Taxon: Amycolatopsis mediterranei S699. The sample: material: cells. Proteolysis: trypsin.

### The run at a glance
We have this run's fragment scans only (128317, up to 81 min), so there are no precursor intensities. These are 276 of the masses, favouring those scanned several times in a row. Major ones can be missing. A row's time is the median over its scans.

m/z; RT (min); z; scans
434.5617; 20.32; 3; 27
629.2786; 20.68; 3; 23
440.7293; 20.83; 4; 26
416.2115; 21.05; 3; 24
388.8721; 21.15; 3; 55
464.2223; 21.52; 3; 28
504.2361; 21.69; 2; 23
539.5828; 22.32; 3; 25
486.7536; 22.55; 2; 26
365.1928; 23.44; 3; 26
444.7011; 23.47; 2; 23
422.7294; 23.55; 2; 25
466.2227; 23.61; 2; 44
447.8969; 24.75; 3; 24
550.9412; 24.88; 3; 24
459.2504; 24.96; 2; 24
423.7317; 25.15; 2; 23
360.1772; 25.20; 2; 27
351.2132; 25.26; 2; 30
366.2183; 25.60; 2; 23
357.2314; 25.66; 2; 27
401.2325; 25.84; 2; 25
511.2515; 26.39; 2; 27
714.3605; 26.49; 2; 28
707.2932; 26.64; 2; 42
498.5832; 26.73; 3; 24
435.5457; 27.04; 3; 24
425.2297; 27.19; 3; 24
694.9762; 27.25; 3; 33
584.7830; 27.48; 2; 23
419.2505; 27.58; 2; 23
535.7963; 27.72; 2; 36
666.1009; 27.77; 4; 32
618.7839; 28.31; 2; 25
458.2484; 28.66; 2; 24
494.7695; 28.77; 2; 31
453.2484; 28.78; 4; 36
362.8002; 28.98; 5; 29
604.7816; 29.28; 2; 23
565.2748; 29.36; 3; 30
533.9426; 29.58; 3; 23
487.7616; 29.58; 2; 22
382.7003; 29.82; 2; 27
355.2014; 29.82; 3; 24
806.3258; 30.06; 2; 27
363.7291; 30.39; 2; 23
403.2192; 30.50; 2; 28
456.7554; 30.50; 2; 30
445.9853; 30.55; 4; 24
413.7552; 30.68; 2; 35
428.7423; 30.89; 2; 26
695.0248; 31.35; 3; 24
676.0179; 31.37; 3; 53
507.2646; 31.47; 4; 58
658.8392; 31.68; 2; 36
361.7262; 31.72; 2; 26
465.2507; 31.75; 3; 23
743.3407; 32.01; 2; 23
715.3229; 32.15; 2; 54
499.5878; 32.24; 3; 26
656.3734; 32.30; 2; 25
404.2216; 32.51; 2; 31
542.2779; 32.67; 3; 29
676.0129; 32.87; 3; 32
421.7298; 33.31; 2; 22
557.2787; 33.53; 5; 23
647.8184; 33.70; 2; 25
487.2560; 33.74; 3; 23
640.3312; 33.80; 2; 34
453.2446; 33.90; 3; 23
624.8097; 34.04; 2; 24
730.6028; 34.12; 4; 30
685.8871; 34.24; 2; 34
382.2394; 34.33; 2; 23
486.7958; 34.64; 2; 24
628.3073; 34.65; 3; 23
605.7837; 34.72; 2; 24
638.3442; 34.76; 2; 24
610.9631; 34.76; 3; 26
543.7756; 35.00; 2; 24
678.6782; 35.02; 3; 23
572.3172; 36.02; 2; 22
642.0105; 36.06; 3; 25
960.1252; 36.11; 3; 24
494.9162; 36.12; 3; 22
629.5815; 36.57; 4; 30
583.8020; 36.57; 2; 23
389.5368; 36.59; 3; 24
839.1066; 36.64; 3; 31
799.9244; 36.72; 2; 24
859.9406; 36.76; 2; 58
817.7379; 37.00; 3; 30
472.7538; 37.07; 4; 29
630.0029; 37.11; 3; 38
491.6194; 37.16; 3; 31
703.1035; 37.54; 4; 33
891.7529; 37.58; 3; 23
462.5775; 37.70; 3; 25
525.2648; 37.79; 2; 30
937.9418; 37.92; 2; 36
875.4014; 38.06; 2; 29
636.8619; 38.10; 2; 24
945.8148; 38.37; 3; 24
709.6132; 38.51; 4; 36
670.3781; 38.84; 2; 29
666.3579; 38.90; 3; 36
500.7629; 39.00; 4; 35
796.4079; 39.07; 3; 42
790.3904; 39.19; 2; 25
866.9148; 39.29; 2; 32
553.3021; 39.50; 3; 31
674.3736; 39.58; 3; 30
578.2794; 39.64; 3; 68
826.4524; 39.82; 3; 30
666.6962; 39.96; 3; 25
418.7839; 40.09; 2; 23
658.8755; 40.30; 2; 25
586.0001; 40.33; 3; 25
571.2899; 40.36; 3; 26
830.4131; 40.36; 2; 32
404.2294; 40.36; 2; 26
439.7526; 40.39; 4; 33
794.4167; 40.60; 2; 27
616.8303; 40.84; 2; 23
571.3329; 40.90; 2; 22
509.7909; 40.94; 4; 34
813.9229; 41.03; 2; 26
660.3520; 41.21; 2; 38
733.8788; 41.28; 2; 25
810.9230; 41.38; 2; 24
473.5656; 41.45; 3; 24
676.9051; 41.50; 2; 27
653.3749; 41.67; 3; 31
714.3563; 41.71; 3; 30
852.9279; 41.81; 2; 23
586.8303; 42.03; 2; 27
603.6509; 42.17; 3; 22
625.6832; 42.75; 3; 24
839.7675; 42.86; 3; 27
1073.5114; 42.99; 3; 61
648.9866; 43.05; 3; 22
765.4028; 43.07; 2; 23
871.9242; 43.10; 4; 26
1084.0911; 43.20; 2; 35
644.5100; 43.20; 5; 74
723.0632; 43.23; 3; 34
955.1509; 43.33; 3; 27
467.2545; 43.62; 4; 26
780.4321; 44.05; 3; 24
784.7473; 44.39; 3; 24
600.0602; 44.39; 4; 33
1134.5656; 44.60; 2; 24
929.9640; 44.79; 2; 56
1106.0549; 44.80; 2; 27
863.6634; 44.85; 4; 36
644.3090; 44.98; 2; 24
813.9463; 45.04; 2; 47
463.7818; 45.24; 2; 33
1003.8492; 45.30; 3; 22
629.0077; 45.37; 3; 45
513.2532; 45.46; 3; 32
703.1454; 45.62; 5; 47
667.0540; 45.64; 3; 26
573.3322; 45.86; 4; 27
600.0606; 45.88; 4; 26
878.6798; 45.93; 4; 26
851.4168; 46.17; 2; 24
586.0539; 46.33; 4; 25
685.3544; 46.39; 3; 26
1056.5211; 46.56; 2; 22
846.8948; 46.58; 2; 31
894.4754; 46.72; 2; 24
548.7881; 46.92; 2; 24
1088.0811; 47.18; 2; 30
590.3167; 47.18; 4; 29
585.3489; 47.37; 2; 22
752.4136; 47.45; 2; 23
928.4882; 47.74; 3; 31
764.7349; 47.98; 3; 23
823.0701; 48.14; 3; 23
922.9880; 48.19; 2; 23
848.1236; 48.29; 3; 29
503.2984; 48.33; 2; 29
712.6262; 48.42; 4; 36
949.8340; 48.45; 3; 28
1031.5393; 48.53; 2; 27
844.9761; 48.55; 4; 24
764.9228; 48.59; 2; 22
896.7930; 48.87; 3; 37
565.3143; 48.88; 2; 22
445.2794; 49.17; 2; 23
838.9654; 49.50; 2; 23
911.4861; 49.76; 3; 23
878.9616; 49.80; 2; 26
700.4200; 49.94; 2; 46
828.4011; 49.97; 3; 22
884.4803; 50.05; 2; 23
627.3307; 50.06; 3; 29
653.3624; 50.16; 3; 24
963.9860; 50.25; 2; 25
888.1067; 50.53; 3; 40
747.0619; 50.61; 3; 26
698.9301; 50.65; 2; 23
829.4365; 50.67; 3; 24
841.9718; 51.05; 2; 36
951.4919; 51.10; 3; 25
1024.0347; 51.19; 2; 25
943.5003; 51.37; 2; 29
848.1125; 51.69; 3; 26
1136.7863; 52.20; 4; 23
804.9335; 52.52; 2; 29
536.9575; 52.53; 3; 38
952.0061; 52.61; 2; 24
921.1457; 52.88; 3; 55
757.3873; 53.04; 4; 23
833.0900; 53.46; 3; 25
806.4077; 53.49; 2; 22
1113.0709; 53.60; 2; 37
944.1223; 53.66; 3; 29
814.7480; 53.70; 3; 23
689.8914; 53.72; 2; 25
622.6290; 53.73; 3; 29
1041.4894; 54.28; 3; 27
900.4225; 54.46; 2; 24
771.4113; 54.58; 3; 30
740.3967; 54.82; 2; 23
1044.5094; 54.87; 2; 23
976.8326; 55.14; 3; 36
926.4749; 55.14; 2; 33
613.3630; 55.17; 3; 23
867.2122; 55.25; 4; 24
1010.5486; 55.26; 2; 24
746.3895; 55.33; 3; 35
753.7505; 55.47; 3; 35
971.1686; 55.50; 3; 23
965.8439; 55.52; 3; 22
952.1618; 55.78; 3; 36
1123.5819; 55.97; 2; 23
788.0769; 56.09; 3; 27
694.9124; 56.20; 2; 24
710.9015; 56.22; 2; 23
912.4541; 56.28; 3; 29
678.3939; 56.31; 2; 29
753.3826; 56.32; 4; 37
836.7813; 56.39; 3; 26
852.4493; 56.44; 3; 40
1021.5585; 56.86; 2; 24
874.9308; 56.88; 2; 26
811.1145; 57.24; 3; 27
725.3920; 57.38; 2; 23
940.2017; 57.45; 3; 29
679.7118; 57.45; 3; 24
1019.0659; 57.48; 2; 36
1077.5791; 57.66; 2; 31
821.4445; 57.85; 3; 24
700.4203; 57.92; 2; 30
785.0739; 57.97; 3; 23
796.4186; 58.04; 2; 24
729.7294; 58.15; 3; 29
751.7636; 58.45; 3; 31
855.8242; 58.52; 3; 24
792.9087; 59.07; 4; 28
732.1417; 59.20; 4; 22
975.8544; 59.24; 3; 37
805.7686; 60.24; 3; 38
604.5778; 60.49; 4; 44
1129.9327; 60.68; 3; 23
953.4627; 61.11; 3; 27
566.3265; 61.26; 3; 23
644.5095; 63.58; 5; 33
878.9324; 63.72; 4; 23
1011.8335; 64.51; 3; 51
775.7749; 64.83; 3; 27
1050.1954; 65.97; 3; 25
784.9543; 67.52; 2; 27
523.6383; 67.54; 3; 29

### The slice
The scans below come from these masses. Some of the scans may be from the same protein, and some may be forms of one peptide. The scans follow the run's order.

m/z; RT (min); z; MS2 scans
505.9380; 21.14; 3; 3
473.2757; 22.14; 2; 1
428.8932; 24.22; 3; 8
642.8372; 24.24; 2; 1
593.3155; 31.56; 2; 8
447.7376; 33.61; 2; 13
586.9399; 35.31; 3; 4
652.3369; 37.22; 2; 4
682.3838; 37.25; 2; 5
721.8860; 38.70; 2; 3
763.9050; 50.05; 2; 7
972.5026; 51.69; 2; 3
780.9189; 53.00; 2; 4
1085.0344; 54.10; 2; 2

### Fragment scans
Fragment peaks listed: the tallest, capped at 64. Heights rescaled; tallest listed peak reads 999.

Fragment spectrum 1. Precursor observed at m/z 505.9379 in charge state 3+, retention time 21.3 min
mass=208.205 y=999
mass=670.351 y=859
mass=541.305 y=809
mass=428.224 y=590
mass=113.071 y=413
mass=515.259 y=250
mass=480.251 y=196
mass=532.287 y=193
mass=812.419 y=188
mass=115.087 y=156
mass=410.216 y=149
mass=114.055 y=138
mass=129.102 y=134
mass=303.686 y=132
Proposed peptide: unassigned

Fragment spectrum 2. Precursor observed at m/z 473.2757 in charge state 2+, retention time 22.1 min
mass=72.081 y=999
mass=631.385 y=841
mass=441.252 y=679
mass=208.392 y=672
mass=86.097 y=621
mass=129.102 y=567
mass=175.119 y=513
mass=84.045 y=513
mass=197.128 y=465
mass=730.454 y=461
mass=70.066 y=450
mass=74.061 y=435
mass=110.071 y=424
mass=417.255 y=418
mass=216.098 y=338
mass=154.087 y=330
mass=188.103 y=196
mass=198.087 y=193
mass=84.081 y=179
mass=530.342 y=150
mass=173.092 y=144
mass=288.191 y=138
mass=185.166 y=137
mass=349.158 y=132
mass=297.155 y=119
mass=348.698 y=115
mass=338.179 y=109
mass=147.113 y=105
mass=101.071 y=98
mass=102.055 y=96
Proposed peptide: NTVTIGGKR (very high, 99%)
Peak labels: {"imm. V": 72.081, "imm. T": 74.061, "imm. K-NH3": 84.081, "imm. L/I": 86.097, "y(1)": 175.119, "a(2)": 188.103, "b(2)-H2O": 198.087, "b(2)": 216.098, "b(3)-H2O": 297.155, "y(4)": 417.255, "y(5)": 530.342, "y(6)": 631.385, "y(7)": 730.454}

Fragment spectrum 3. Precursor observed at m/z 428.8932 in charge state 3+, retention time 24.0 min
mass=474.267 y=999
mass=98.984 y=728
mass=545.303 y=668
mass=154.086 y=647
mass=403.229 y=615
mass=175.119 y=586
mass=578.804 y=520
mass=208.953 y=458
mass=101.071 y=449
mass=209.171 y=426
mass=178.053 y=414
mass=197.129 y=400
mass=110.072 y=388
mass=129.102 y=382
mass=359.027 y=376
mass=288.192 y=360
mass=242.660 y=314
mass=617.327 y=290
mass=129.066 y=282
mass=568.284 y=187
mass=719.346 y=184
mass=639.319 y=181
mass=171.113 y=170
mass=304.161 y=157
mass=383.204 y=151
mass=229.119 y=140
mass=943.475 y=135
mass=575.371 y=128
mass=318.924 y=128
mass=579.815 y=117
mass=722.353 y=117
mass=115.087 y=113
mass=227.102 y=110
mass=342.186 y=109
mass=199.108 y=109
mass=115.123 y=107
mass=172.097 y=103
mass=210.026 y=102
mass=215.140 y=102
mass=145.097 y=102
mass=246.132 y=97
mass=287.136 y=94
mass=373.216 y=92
Proposed peptide: GAGRPEATAAVER (very high, 99%)
Peak labels: {"a(2)": 101.071, "b(2)": 129.066, "internal AV": 171.113, "y(1)": 175.119, "internal PE-CO": 199.108, "internal PE": 227.102, "internal VE": 229.119, "y(2)-NH3": 287.136, "y(2)": 304.161, "b(4)": 342.186, "internal RPE": 383.204, "y(3)": 403.229, "y(4)": 474.267, "y(5)": 545.303, "b(6)": 568.284, "y(11)^2+": 578.804, "b(7)": 639.319, "b(8)-H2O": 722.353, "y(9)": 943.475}

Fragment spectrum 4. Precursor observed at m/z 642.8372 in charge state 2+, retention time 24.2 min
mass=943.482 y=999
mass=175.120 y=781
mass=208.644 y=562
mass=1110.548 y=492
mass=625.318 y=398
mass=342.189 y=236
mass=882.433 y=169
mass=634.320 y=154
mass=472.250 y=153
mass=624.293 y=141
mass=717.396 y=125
Same neutral mass as scan 3, in a different charge state and at about the same time. The peaks in common include that scan's b(4), y(1) and y(9).
Proposed peptide: GAGRPEATAAVER (high, 90%)
Peak labels: {"y(1)": 175.120, "b(4)": 342.189, "y(9)^2+": 472.250, "p-NH3^2+": 634.320, "y(7)": 717.396, "b(10)": 882.433, "y(9)": 943.482, "b(12)": 1110.548}

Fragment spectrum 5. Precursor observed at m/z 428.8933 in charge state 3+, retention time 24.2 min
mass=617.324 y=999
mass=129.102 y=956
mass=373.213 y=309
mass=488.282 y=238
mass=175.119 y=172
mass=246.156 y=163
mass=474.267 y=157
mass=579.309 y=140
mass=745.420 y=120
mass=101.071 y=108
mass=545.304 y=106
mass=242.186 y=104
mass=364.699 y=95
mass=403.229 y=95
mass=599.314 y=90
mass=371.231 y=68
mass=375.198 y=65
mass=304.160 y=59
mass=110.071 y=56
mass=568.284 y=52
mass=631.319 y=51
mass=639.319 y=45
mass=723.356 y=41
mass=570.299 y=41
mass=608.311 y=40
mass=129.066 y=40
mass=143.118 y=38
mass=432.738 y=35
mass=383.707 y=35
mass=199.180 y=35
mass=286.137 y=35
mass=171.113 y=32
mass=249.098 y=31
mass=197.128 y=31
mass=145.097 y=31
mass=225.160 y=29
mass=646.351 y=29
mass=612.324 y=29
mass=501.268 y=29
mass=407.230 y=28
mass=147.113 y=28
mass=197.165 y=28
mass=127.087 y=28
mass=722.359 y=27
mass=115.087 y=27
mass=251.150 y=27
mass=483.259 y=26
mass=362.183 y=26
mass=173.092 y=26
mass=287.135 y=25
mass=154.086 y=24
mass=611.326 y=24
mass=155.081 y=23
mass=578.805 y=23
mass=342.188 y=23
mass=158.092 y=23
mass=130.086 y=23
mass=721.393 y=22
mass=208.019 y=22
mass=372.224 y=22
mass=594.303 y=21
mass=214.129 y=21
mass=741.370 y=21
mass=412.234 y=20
Same precursor as scan 3 and at about the same time. Recurring here: scan 3's b(6), b(7), y(1), y(2), y(3), y(4), y(5) and y(11)^2+.
Proposed peptide: GAGRPEATAAVER (very high, 99%)
Peak labels: {"a(2)": 101.071, "b(2)": 129.066, "a(3)": 158.092, "y(1)": 175.119, "y(2)-NH3": 287.135, "y(2)": 304.160, "b(4)": 342.188, "y(3)": 403.229, "y(4)": 474.267, "y(5)": 545.304, "b(6)": 568.284, "y(11)^2+": 578.805, "a(7)": 611.326, "b(7)": 639.319, "y(6)": 646.351, "b(8)-H2O": 722.359}
Likely also present: LKELEAR (2+, m/z 429.76): b(2) 242.186, y(2) 246.156, b(3) 371.231, y(3) 375.198, y(4) 488.282, y(5) 617.324, y(6) 745.420

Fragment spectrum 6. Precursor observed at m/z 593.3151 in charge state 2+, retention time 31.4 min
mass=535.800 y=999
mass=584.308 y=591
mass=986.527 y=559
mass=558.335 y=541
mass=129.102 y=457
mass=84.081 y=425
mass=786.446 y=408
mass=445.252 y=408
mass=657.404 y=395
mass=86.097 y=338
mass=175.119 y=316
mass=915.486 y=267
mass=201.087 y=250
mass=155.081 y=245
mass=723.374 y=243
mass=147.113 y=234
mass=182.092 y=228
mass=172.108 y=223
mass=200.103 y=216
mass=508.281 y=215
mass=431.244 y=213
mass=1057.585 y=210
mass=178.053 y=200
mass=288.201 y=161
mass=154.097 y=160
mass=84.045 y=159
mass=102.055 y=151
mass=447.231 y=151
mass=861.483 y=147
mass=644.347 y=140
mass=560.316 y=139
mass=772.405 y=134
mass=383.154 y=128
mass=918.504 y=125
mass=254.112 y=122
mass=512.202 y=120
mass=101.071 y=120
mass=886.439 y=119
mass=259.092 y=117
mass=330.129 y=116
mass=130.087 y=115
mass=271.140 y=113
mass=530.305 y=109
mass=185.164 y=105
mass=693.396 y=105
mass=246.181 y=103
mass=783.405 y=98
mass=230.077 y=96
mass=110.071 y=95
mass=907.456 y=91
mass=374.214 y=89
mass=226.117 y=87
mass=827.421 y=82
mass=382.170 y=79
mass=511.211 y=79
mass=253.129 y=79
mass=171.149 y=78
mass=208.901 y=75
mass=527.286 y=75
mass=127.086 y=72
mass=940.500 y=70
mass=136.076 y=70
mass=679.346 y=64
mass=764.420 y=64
Proposed peptide: QAAEEVIAQAR (very high, 99%)
Peak labels: {"imm. E-H2O": 84.045, "imm. L/I": 86.097, "a(1)": 101.071, "imm. E": 102.055, "a(2)": 172.108, "y(1)": 175.119, "b(2)-H2O": 182.092, "b(2)": 200.103, "internal AE": 201.087, "b(3)-H2O": 253.129, "b(3)-NH3": 254.112, "internal EE": 259.092, "b(3)": 271.140, "internal AEE": 330.129, "y(3)": 374.214, "b(4)-H2O": 382.170, "b(4)-NH3": 383.154, "y(4)": 445.252, "b(5)-H2O": 511.211, "b(5)-NH3": 512.202, "y(5)": 558.335, "p-H2O^2+": 584.308, "y(6)": 657.404, "y(7)": 786.446, "y(8)": 915.486, "y(9)": 986.527}

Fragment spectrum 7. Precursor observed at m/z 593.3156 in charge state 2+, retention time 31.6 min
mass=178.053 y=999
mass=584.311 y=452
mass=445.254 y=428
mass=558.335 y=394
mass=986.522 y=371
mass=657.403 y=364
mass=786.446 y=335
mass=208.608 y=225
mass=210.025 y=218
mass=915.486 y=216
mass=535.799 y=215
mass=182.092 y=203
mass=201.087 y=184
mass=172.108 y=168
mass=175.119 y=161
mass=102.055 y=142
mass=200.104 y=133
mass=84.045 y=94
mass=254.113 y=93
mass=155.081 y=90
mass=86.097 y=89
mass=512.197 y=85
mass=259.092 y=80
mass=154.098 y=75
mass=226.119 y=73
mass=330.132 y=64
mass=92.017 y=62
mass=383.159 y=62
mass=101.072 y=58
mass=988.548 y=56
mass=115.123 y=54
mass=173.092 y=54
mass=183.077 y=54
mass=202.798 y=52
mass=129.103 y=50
Same precursor as scan 6 and at about the same time. The peaks in common include that scan's b(2), y(1), y(4), y(5), y(6), y(7), y(8) and y(9).
Proposed peptide: QAAEEVIAQAR (very high, 99%)
Peak labels: {"imm. E-H2O": 84.045, "imm. L/I": 86.097, "a(1)": 101.072, "imm. E": 102.055, "a(2)": 172.108, "internal AE-CO": 173.092, "y(1)": 175.119, "b(2)-H2O": 182.092, "b(2)-NH3": 183.077, "b(2)": 200.104, "internal AE": 201.087, "b(3)-NH3": 254.113, "internal EE": 259.092, "internal AEE": 330.132, "b(4)-NH3": 383.159, "y(4)": 445.254, "b(5)-NH3": 512.197, "y(5)": 558.335, "p-H2O^2+": 584.311, "y(6)": 657.403, "y(7)": 786.446, "y(8)": 915.486, "y(9)": 986.522}

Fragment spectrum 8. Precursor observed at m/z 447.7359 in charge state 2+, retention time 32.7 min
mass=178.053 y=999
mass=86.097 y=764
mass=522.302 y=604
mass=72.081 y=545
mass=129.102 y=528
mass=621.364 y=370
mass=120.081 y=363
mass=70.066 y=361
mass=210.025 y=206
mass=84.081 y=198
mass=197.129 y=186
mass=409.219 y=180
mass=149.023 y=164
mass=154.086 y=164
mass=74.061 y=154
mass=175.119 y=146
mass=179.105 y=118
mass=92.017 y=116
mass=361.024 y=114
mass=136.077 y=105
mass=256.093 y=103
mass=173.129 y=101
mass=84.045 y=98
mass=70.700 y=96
Proposed peptide: DGTVLAYR (moderate, 80%) / other (very low, 20%)
Peak labels: {"imm. V": 72.081, "imm. T": 74.061, "imm. L/I": 86.097, "imm. Y": 136.077, "y(1)": 175.119, "b(3)-H2O": 256.093, "y(3)": 409.219, "y(4)": 522.302, "y(5)": 621.364}

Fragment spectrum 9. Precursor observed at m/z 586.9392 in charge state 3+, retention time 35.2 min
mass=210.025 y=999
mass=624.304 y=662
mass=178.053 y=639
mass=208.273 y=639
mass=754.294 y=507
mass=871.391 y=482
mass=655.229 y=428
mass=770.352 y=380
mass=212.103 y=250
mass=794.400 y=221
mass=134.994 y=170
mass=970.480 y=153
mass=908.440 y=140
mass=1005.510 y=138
Proposed peptide: HGDTDEVPNAVGTFGSR (high, 90%)
Peak labels: {"y(6)": 624.304, "b(6)": 655.229, "b(7)": 754.294, "y(8)": 794.400, "y(9)": 908.440, "y(10)": 1005.510}

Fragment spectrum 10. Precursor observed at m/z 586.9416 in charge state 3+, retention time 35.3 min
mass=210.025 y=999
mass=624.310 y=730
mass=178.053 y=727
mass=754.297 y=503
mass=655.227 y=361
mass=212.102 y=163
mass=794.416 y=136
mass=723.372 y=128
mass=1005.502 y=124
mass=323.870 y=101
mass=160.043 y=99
Same precursor as scan 9 and at about the same time. Shared peaks include that scan's b(6), b(7), y(6), y(8) and y(10).
Proposed peptide: HGDTDEVPNAVGTFGSR (high, 90%)
Peak labels: {"internal PN": 212.102, "y(6)": 624.310, "b(6)": 655.227, "y(7)": 723.372, "b(7)": 754.297, "y(8)": 794.416, "y(10)": 1005.502}

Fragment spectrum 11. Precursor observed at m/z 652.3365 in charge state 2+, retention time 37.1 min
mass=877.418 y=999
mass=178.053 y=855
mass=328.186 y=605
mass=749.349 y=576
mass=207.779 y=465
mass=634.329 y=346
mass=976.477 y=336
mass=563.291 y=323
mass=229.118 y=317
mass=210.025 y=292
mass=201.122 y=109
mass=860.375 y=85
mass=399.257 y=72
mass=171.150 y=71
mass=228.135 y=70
Proposed peptide: LDVVQDAGAYPR (very high, 99%)
Peak labels: {"a(2)": 201.122, "internal VQ": 228.135, "b(2)": 229.118, "b(3)": 328.186, "y(5)": 563.291, "y(6)": 634.329, "y(7)": 749.349, "y(8)": 877.418, "y(9)": 976.477}

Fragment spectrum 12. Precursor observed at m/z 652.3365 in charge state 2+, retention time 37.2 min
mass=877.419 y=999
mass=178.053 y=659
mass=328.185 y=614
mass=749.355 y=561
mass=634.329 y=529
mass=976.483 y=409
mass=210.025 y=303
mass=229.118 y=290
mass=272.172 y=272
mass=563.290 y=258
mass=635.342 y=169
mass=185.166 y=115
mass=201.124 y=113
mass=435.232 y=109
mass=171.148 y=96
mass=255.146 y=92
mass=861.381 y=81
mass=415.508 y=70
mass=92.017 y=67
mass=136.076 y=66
The same precursor as scan 11 and at about the same time. The peaks in common include that scan's b(2), b(3), y(5), y(6), y(7), y(8) and y(9).
Proposed peptide: LDVVQDAGAYPR (very high, 99%)
Peak labels: {"imm. Y": 136.076, "a(2)": 201.124, "b(2)": 229.118, "y(2)-NH3": 255.146, "y(2)": 272.172, "b(3)": 328.185, "y(3)": 435.232, "y(5)": 563.290, "y(6)": 634.329, "y(7)": 749.355, "y(8)": 877.419, "y(9)": 976.483}

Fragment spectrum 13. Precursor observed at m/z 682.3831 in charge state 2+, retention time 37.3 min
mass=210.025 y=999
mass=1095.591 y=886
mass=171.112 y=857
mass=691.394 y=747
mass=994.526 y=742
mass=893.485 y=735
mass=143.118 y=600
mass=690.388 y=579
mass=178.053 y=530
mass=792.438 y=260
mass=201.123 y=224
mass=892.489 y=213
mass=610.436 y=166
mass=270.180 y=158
Proposed peptide: AVVTTTTPIAAYR (high, 90%)
Peak labels: {"a(2)": 143.118, "b(2)": 171.112, "b(3)": 270.180, "y(6)": 690.388, "y(8)": 892.489}

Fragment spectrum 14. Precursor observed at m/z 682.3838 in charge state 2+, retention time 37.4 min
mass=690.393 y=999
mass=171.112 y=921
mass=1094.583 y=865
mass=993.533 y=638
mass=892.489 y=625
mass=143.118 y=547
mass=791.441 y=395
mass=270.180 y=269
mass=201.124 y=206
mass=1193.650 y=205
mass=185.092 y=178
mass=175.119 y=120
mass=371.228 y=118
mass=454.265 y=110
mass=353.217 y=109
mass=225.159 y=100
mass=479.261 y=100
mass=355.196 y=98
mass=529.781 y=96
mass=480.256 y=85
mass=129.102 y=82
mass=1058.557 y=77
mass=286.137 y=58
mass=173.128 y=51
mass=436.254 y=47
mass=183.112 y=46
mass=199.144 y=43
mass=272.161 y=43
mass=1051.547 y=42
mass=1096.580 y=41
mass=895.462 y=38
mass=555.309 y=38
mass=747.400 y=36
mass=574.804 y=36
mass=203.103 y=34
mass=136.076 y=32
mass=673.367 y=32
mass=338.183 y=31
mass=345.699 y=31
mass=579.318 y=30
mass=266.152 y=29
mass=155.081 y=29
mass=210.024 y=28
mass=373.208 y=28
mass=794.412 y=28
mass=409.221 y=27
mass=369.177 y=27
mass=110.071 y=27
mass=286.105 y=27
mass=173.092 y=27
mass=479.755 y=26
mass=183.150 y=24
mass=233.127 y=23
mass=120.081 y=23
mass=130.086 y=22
Same precursor as scan 13 and at about the same time. The peaks in common include scan 13's b(2), b(3), y(6) and y(8).
Proposed peptide: AVVTTTTPIAAYR (very high, 99%)
Peak labels: {"imm. Y": 136.076, "a(2)": 143.118, "b(2)": 171.112, "internal VT-CO": 173.128, "y(1)": 175.119, "internal VT-H2O": 183.112, "internal TT-H2O": 185.092, "internal VV": 199.144, "internal VT": 201.124, "internal TT": 203.103, "b(3)": 270.180, "y(2)": 338.183, "y(6)^2+": 345.699, "b(4)-H2O": 353.217, "b(4)": 371.228, "y(3)": 409.221, "b(5)-H2O": 454.265, "y(4)": 480.256, "b(6)-H2O": 555.309, "y(6)": 690.393, "y(7)": 791.441, "y(8)": 892.489, "y(9)": 993.533, "y(10)": 1094.583, "y(11)": 1193.650}

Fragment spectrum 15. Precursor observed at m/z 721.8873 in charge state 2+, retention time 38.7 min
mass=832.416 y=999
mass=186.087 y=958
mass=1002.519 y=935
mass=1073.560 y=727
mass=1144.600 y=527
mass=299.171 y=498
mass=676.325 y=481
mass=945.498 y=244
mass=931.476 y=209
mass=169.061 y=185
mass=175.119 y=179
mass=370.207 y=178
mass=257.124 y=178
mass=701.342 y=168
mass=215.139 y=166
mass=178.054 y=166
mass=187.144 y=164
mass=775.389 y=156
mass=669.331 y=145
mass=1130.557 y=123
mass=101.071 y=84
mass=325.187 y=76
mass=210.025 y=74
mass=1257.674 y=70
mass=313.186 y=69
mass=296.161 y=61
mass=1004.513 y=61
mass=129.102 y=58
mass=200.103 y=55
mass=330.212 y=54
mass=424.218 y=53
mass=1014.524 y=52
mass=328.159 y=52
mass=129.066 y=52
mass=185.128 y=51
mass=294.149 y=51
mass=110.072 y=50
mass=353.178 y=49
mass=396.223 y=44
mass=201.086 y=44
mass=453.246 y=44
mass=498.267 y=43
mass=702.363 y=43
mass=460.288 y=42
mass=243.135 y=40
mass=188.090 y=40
Proposed peptide: GQLAAGLGVGEESVR (very high, 99%)
Peak labels: {"imm. Q": 101.071, "internal AG": 129.066, "b(2)-NH3": 169.061, "y(1)": 175.119, "internal LA": 185.128, "b(2)": 186.087, "internal AAG": 200.103, "b(3)": 299.171, "internal QLA": 313.186, "b(4)-NH3": 353.178, "b(4)": 370.207, "b(5)-NH3": 424.218, "b(6)": 498.267, "y(6)": 676.325, "y(7)": 775.389, "y(8)": 832.416, "y(9)": 945.498, "y(10)": 1002.519, "y(11)": 1073.560, "y(12)": 1144.600, "y(13)": 1257.674}

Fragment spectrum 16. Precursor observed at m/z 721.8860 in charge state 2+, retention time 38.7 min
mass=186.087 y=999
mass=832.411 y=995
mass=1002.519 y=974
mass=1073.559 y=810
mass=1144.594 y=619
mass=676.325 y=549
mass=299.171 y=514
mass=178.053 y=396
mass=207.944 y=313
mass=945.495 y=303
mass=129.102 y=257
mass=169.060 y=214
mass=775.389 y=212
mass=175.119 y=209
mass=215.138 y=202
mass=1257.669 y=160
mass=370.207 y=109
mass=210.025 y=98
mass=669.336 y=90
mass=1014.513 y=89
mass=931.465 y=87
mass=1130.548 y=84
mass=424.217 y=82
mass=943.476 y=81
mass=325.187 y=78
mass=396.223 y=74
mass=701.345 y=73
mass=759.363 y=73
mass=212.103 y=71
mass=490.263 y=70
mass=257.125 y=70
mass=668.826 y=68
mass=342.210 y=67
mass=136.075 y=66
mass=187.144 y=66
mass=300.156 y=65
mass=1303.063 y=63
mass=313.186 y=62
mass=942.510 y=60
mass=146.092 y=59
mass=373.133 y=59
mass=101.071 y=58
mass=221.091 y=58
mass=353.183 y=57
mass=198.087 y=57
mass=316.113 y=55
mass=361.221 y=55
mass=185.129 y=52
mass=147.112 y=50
Same precursor as scan 15 and at about the same time. Shared peaks include that scan's y(6), y(7), y(8), y(9), y(10), y(11), y(12) and y(13).
Proposed peptide: GQLAAGLGVGEESVR (very high, 99%)
Peak labels: {"imm. Q": 101.071, "b(2)-NH3": 169.060, "y(1)": 175.119, "internal LA": 185.129, "b(2)": 186.087, "b(3)": 299.171, "internal QLA": 313.186, "internal GEE": 316.113, "a(4)": 342.210, "b(4)-NH3": 353.183, "y(3)": 361.221, "b(4)": 370.207, "b(5)-NH3": 424.217, "y(4)": 490.263, "y(6)": 676.325, "y(7)": 775.389, "y(8)": 832.411, "y(9)": 945.495, "y(10)": 1002.519, "y(11)": 1073.559, "y(12)": 1144.594, "y(13)": 1257.669}

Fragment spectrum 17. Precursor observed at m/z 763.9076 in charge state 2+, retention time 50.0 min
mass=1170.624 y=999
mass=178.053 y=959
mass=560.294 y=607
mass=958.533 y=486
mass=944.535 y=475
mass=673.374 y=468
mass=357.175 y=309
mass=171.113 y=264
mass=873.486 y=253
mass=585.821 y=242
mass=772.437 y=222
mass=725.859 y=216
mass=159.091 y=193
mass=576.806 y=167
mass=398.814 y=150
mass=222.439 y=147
Proposed peptide: IGADPEATVLGWAAR (high, 90%)
Peak labels: {"imm. W": 159.091, "b(2)": 171.113, "b(4)": 357.175, "y(5)": 560.294, "y(11)-H2O^2+": 576.806, "y(11)^2+": 585.821, "y(6)": 673.374, "y(7)": 772.437, "y(8)": 873.486, "y(9)": 944.535, "y(11)": 1170.624}

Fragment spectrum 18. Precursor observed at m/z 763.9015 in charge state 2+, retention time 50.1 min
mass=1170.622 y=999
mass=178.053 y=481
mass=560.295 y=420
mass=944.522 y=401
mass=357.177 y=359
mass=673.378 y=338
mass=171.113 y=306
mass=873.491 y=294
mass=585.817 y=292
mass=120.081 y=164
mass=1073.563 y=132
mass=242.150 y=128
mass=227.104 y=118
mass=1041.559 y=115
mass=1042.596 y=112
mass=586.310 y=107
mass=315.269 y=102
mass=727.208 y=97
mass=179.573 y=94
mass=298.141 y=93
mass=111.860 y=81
Same precursor as scan 17 and at about the same time. Shared peaks include that scan's b(2), b(4), y(5), y(6), y(8), y(9), y(11) and y(11)^2+.
Proposed peptide: IGADPEATVLGWAAR (very high, 99%)
Peak labels: {"b(2)": 171.113, "internal PE": 227.104, "b(3)": 242.150, "internal PEA": 298.141, "b(4)": 357.177, "y(5)": 560.295, "y(11)^2+": 585.817, "y(6)": 673.378, "y(8)": 873.491, "y(9)": 944.522, "y(10)": 1073.563, "y(11)": 1170.622}

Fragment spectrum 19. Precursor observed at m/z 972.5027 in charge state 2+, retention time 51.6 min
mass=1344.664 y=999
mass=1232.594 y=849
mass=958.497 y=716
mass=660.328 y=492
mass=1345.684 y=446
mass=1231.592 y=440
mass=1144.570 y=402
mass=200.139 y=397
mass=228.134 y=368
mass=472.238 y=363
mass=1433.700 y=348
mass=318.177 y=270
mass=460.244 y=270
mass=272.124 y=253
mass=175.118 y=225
Proposed peptide: GAPSSTVLSWAQVAEAAGGGK (high, 90%)
Peak labels: {"internal QV-CO": 200.139, "internal QV": 228.134, "internal PSS": 272.124, "y(4)": 318.177, "y(6)": 460.244, "internal PSSTV": 472.238, "y(8)": 660.328, "y(11)": 958.497, "y(12)": 1144.570, "y(13)": 1231.592, "y(14)": 1344.664}

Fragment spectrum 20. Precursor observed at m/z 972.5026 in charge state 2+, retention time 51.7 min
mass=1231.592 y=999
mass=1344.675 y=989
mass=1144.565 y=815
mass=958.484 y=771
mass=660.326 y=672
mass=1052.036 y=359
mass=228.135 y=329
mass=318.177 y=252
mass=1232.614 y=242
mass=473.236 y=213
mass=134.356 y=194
The same precursor as scan 19 and at about the same time. Recurring here: scan 19's y(4), y(8), y(11), y(12), y(13) and y(14).
Proposed peptide: GAPSSTVLSWAQVAEAAGGGK (high, 90%)
Peak labels: {"y(4)": 318.177, "y(8)": 660.326, "y(11)": 958.484, "y(12)": 1144.565, "y(13)": 1231.592, "y(14)": 1344.675}

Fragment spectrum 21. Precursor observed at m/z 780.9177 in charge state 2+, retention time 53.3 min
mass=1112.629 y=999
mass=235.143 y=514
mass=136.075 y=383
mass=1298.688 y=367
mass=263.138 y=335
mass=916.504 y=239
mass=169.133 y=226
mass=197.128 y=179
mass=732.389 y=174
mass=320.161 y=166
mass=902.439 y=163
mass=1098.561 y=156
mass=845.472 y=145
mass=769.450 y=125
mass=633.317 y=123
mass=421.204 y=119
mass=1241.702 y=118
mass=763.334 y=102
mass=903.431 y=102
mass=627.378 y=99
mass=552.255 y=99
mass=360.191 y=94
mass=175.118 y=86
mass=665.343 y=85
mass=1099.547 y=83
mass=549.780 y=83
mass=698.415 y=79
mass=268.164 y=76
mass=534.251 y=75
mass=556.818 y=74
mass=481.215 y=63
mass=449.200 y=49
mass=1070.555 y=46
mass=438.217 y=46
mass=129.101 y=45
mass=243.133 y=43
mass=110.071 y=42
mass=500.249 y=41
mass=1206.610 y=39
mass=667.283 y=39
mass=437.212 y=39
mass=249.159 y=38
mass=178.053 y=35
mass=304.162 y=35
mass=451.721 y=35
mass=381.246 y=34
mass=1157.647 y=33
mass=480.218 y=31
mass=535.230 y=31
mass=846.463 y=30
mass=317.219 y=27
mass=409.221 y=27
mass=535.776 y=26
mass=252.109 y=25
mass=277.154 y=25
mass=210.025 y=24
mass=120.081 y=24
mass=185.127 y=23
Proposed peptide: YVGEPVALVVTEER (very high, 99%)
Peak labels: {"imm. Y": 136.075, "internal PV-CO": 169.133, "y(1)": 175.118, "internal AL": 185.127, "internal PV": 197.128, "a(2)": 235.143, "b(2)": 263.138, "internal PVA": 268.164, "y(2)": 304.162, "b(3)": 320.161, "internal PVAL": 381.246, "a(4)": 421.204, "b(4)": 449.200, "y(4)": 534.251, "y(10)^2+": 556.818, "y(5)": 633.317, "y(6)": 732.389, "y(7)": 845.472, "y(8)": 916.504, "y(10)": 1112.629, "y(12)": 1298.688}
Likely also present: IYDRPEQPVPVYIAAGGPVVAK (3+, m/z 780.43): b(2) 277.154, y(3) 317.219, y(7) 627.378, y(8) 698.415, y(9) 769.450, b(7) 902.439, b(9) 1098.561

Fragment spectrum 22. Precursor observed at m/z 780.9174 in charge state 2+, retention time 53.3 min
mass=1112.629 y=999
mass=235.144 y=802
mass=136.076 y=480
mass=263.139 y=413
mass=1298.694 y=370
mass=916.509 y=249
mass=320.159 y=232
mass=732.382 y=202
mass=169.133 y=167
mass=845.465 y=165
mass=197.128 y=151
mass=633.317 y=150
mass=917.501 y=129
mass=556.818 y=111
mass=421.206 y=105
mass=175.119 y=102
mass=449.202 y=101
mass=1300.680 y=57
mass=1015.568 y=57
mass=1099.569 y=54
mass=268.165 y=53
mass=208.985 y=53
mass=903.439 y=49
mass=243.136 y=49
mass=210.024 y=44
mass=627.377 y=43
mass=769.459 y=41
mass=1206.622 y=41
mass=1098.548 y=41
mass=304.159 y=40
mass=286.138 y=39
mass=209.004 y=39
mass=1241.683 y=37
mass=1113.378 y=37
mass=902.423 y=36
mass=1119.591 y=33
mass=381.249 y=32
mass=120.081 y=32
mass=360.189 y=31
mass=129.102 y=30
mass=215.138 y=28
Same precursor as scan 21 and at about the same time. Recurring here: scan 21's y(2), y(5), y(6), y(7), y(8), y(10), y(10)^2+ and y(12).
Proposed peptide: YVGEPVALVVTEER (very high, 99%)
Peak labels: {"imm. Y": 136.076, "internal PV-CO": 169.133, "y(1)": 175.119, "internal PV": 197.128, "a(2)": 235.144, "b(2)": 263.139, "internal PVA": 268.165, "internal VGE": 286.138, "y(2)": 304.159, "b(3)": 320.159, "internal PVAL": 381.249, "a(4)": 421.206, "b(4)": 449.202, "y(10)^2+": 556.818, "y(5)": 633.317, "y(6)": 732.382, "y(7)": 845.465, "y(8)": 916.509, "y(9)": 1015.568, "y(10)": 1112.629, "y(11)": 1241.683, "y(12)": 1298.694}

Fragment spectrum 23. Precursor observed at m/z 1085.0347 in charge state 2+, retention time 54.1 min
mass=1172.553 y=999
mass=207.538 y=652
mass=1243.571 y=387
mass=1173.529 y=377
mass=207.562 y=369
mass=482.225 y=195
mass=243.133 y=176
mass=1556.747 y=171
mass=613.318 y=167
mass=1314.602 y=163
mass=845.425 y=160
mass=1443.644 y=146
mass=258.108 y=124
Proposed peptide: ELAADLLEAAPDDLELDAER (high, 90%)
Peak labels: {"b(2)": 243.133, "internal AAD": 258.108, "b(5)-H2O": 482.225, "b(6)": 613.318, "y(7)": 845.425, "y(10)": 1172.553, "y(11)": 1243.571, "y(12)": 1314.602, "y(13)": 1443.644, "y(14)": 1556.747}

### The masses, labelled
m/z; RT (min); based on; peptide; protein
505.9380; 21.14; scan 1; not assigned; -
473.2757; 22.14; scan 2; NTVTIGGKR; Carbon-monoxide dehydrogenase large subunit (A0A9R0P026)
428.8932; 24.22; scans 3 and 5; GAGRPEATAAVER; Carbon-monoxide dehydrogenase large subunit (A0A9R0P026)
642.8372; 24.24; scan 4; GAGRPEATAAVER; Carbon-monoxide dehydrogenase large subunit (A0A9R0P026)
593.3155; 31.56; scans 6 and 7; QAAEEVIAQAR; Carbon-monoxide dehydrogenase large subunit (A0A9R0P026)
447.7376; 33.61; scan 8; DGTVLAYR (uncertain); Carbon-monoxide dehydrogenase large subunit (A0A9R0P026), if the peptide is right
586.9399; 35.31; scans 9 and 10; HGDTDEVPNAVGTFGSR; Carbon-monoxide dehydrogenase large subunit (A0A9R0P026)
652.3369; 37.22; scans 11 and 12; LDVVQDAGAYPR; Carbon-monoxide dehydrogenase large subunit (A0A9R0P026)
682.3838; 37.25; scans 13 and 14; AVVTTTTPIAAYR; Carbon-monoxide dehydrogenase large subunit (A0A9R0P026)
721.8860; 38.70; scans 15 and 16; GQLAAGLGVGEESVR; Carbon-monoxide dehydrogenase large subunit (A0A9R0P026)
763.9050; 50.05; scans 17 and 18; IGADPEATVLGWAAR; Carbon-monoxide dehydrogenase large subunit (A0A9R0P026)
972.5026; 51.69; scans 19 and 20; GAPSSTVLSWAQVAEAAGGGK; Carbon-monoxide dehydrogenase large subunit (A0A9R0P026)
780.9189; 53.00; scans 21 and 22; YVGEPVALVVTEER; Carbon-monoxide dehydrogenase large subunit (A0A9R0P026)
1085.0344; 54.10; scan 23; ELAADLLEAAPDDLELDAER; Carbon-monoxide dehydrogenase large subunit (A0A9R0P026)

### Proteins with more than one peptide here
- Scans 2, 3, 4, 5, 6, 7, 9, 10, 11, 12, 13, 14, 15, 16, 17, 18, 19, 20, 21, 22 and 23: 11 peptides of Carbon-monoxide dehydrogenase large subunit (RAM_26720, A0A9R0P026). These scans cover residues 88-101, 206-220, 234-248, 275-283, 292-303, 330-355, 495-511, 522-552 and 559-579 of its 747 residues. Scan 8 may belong here too.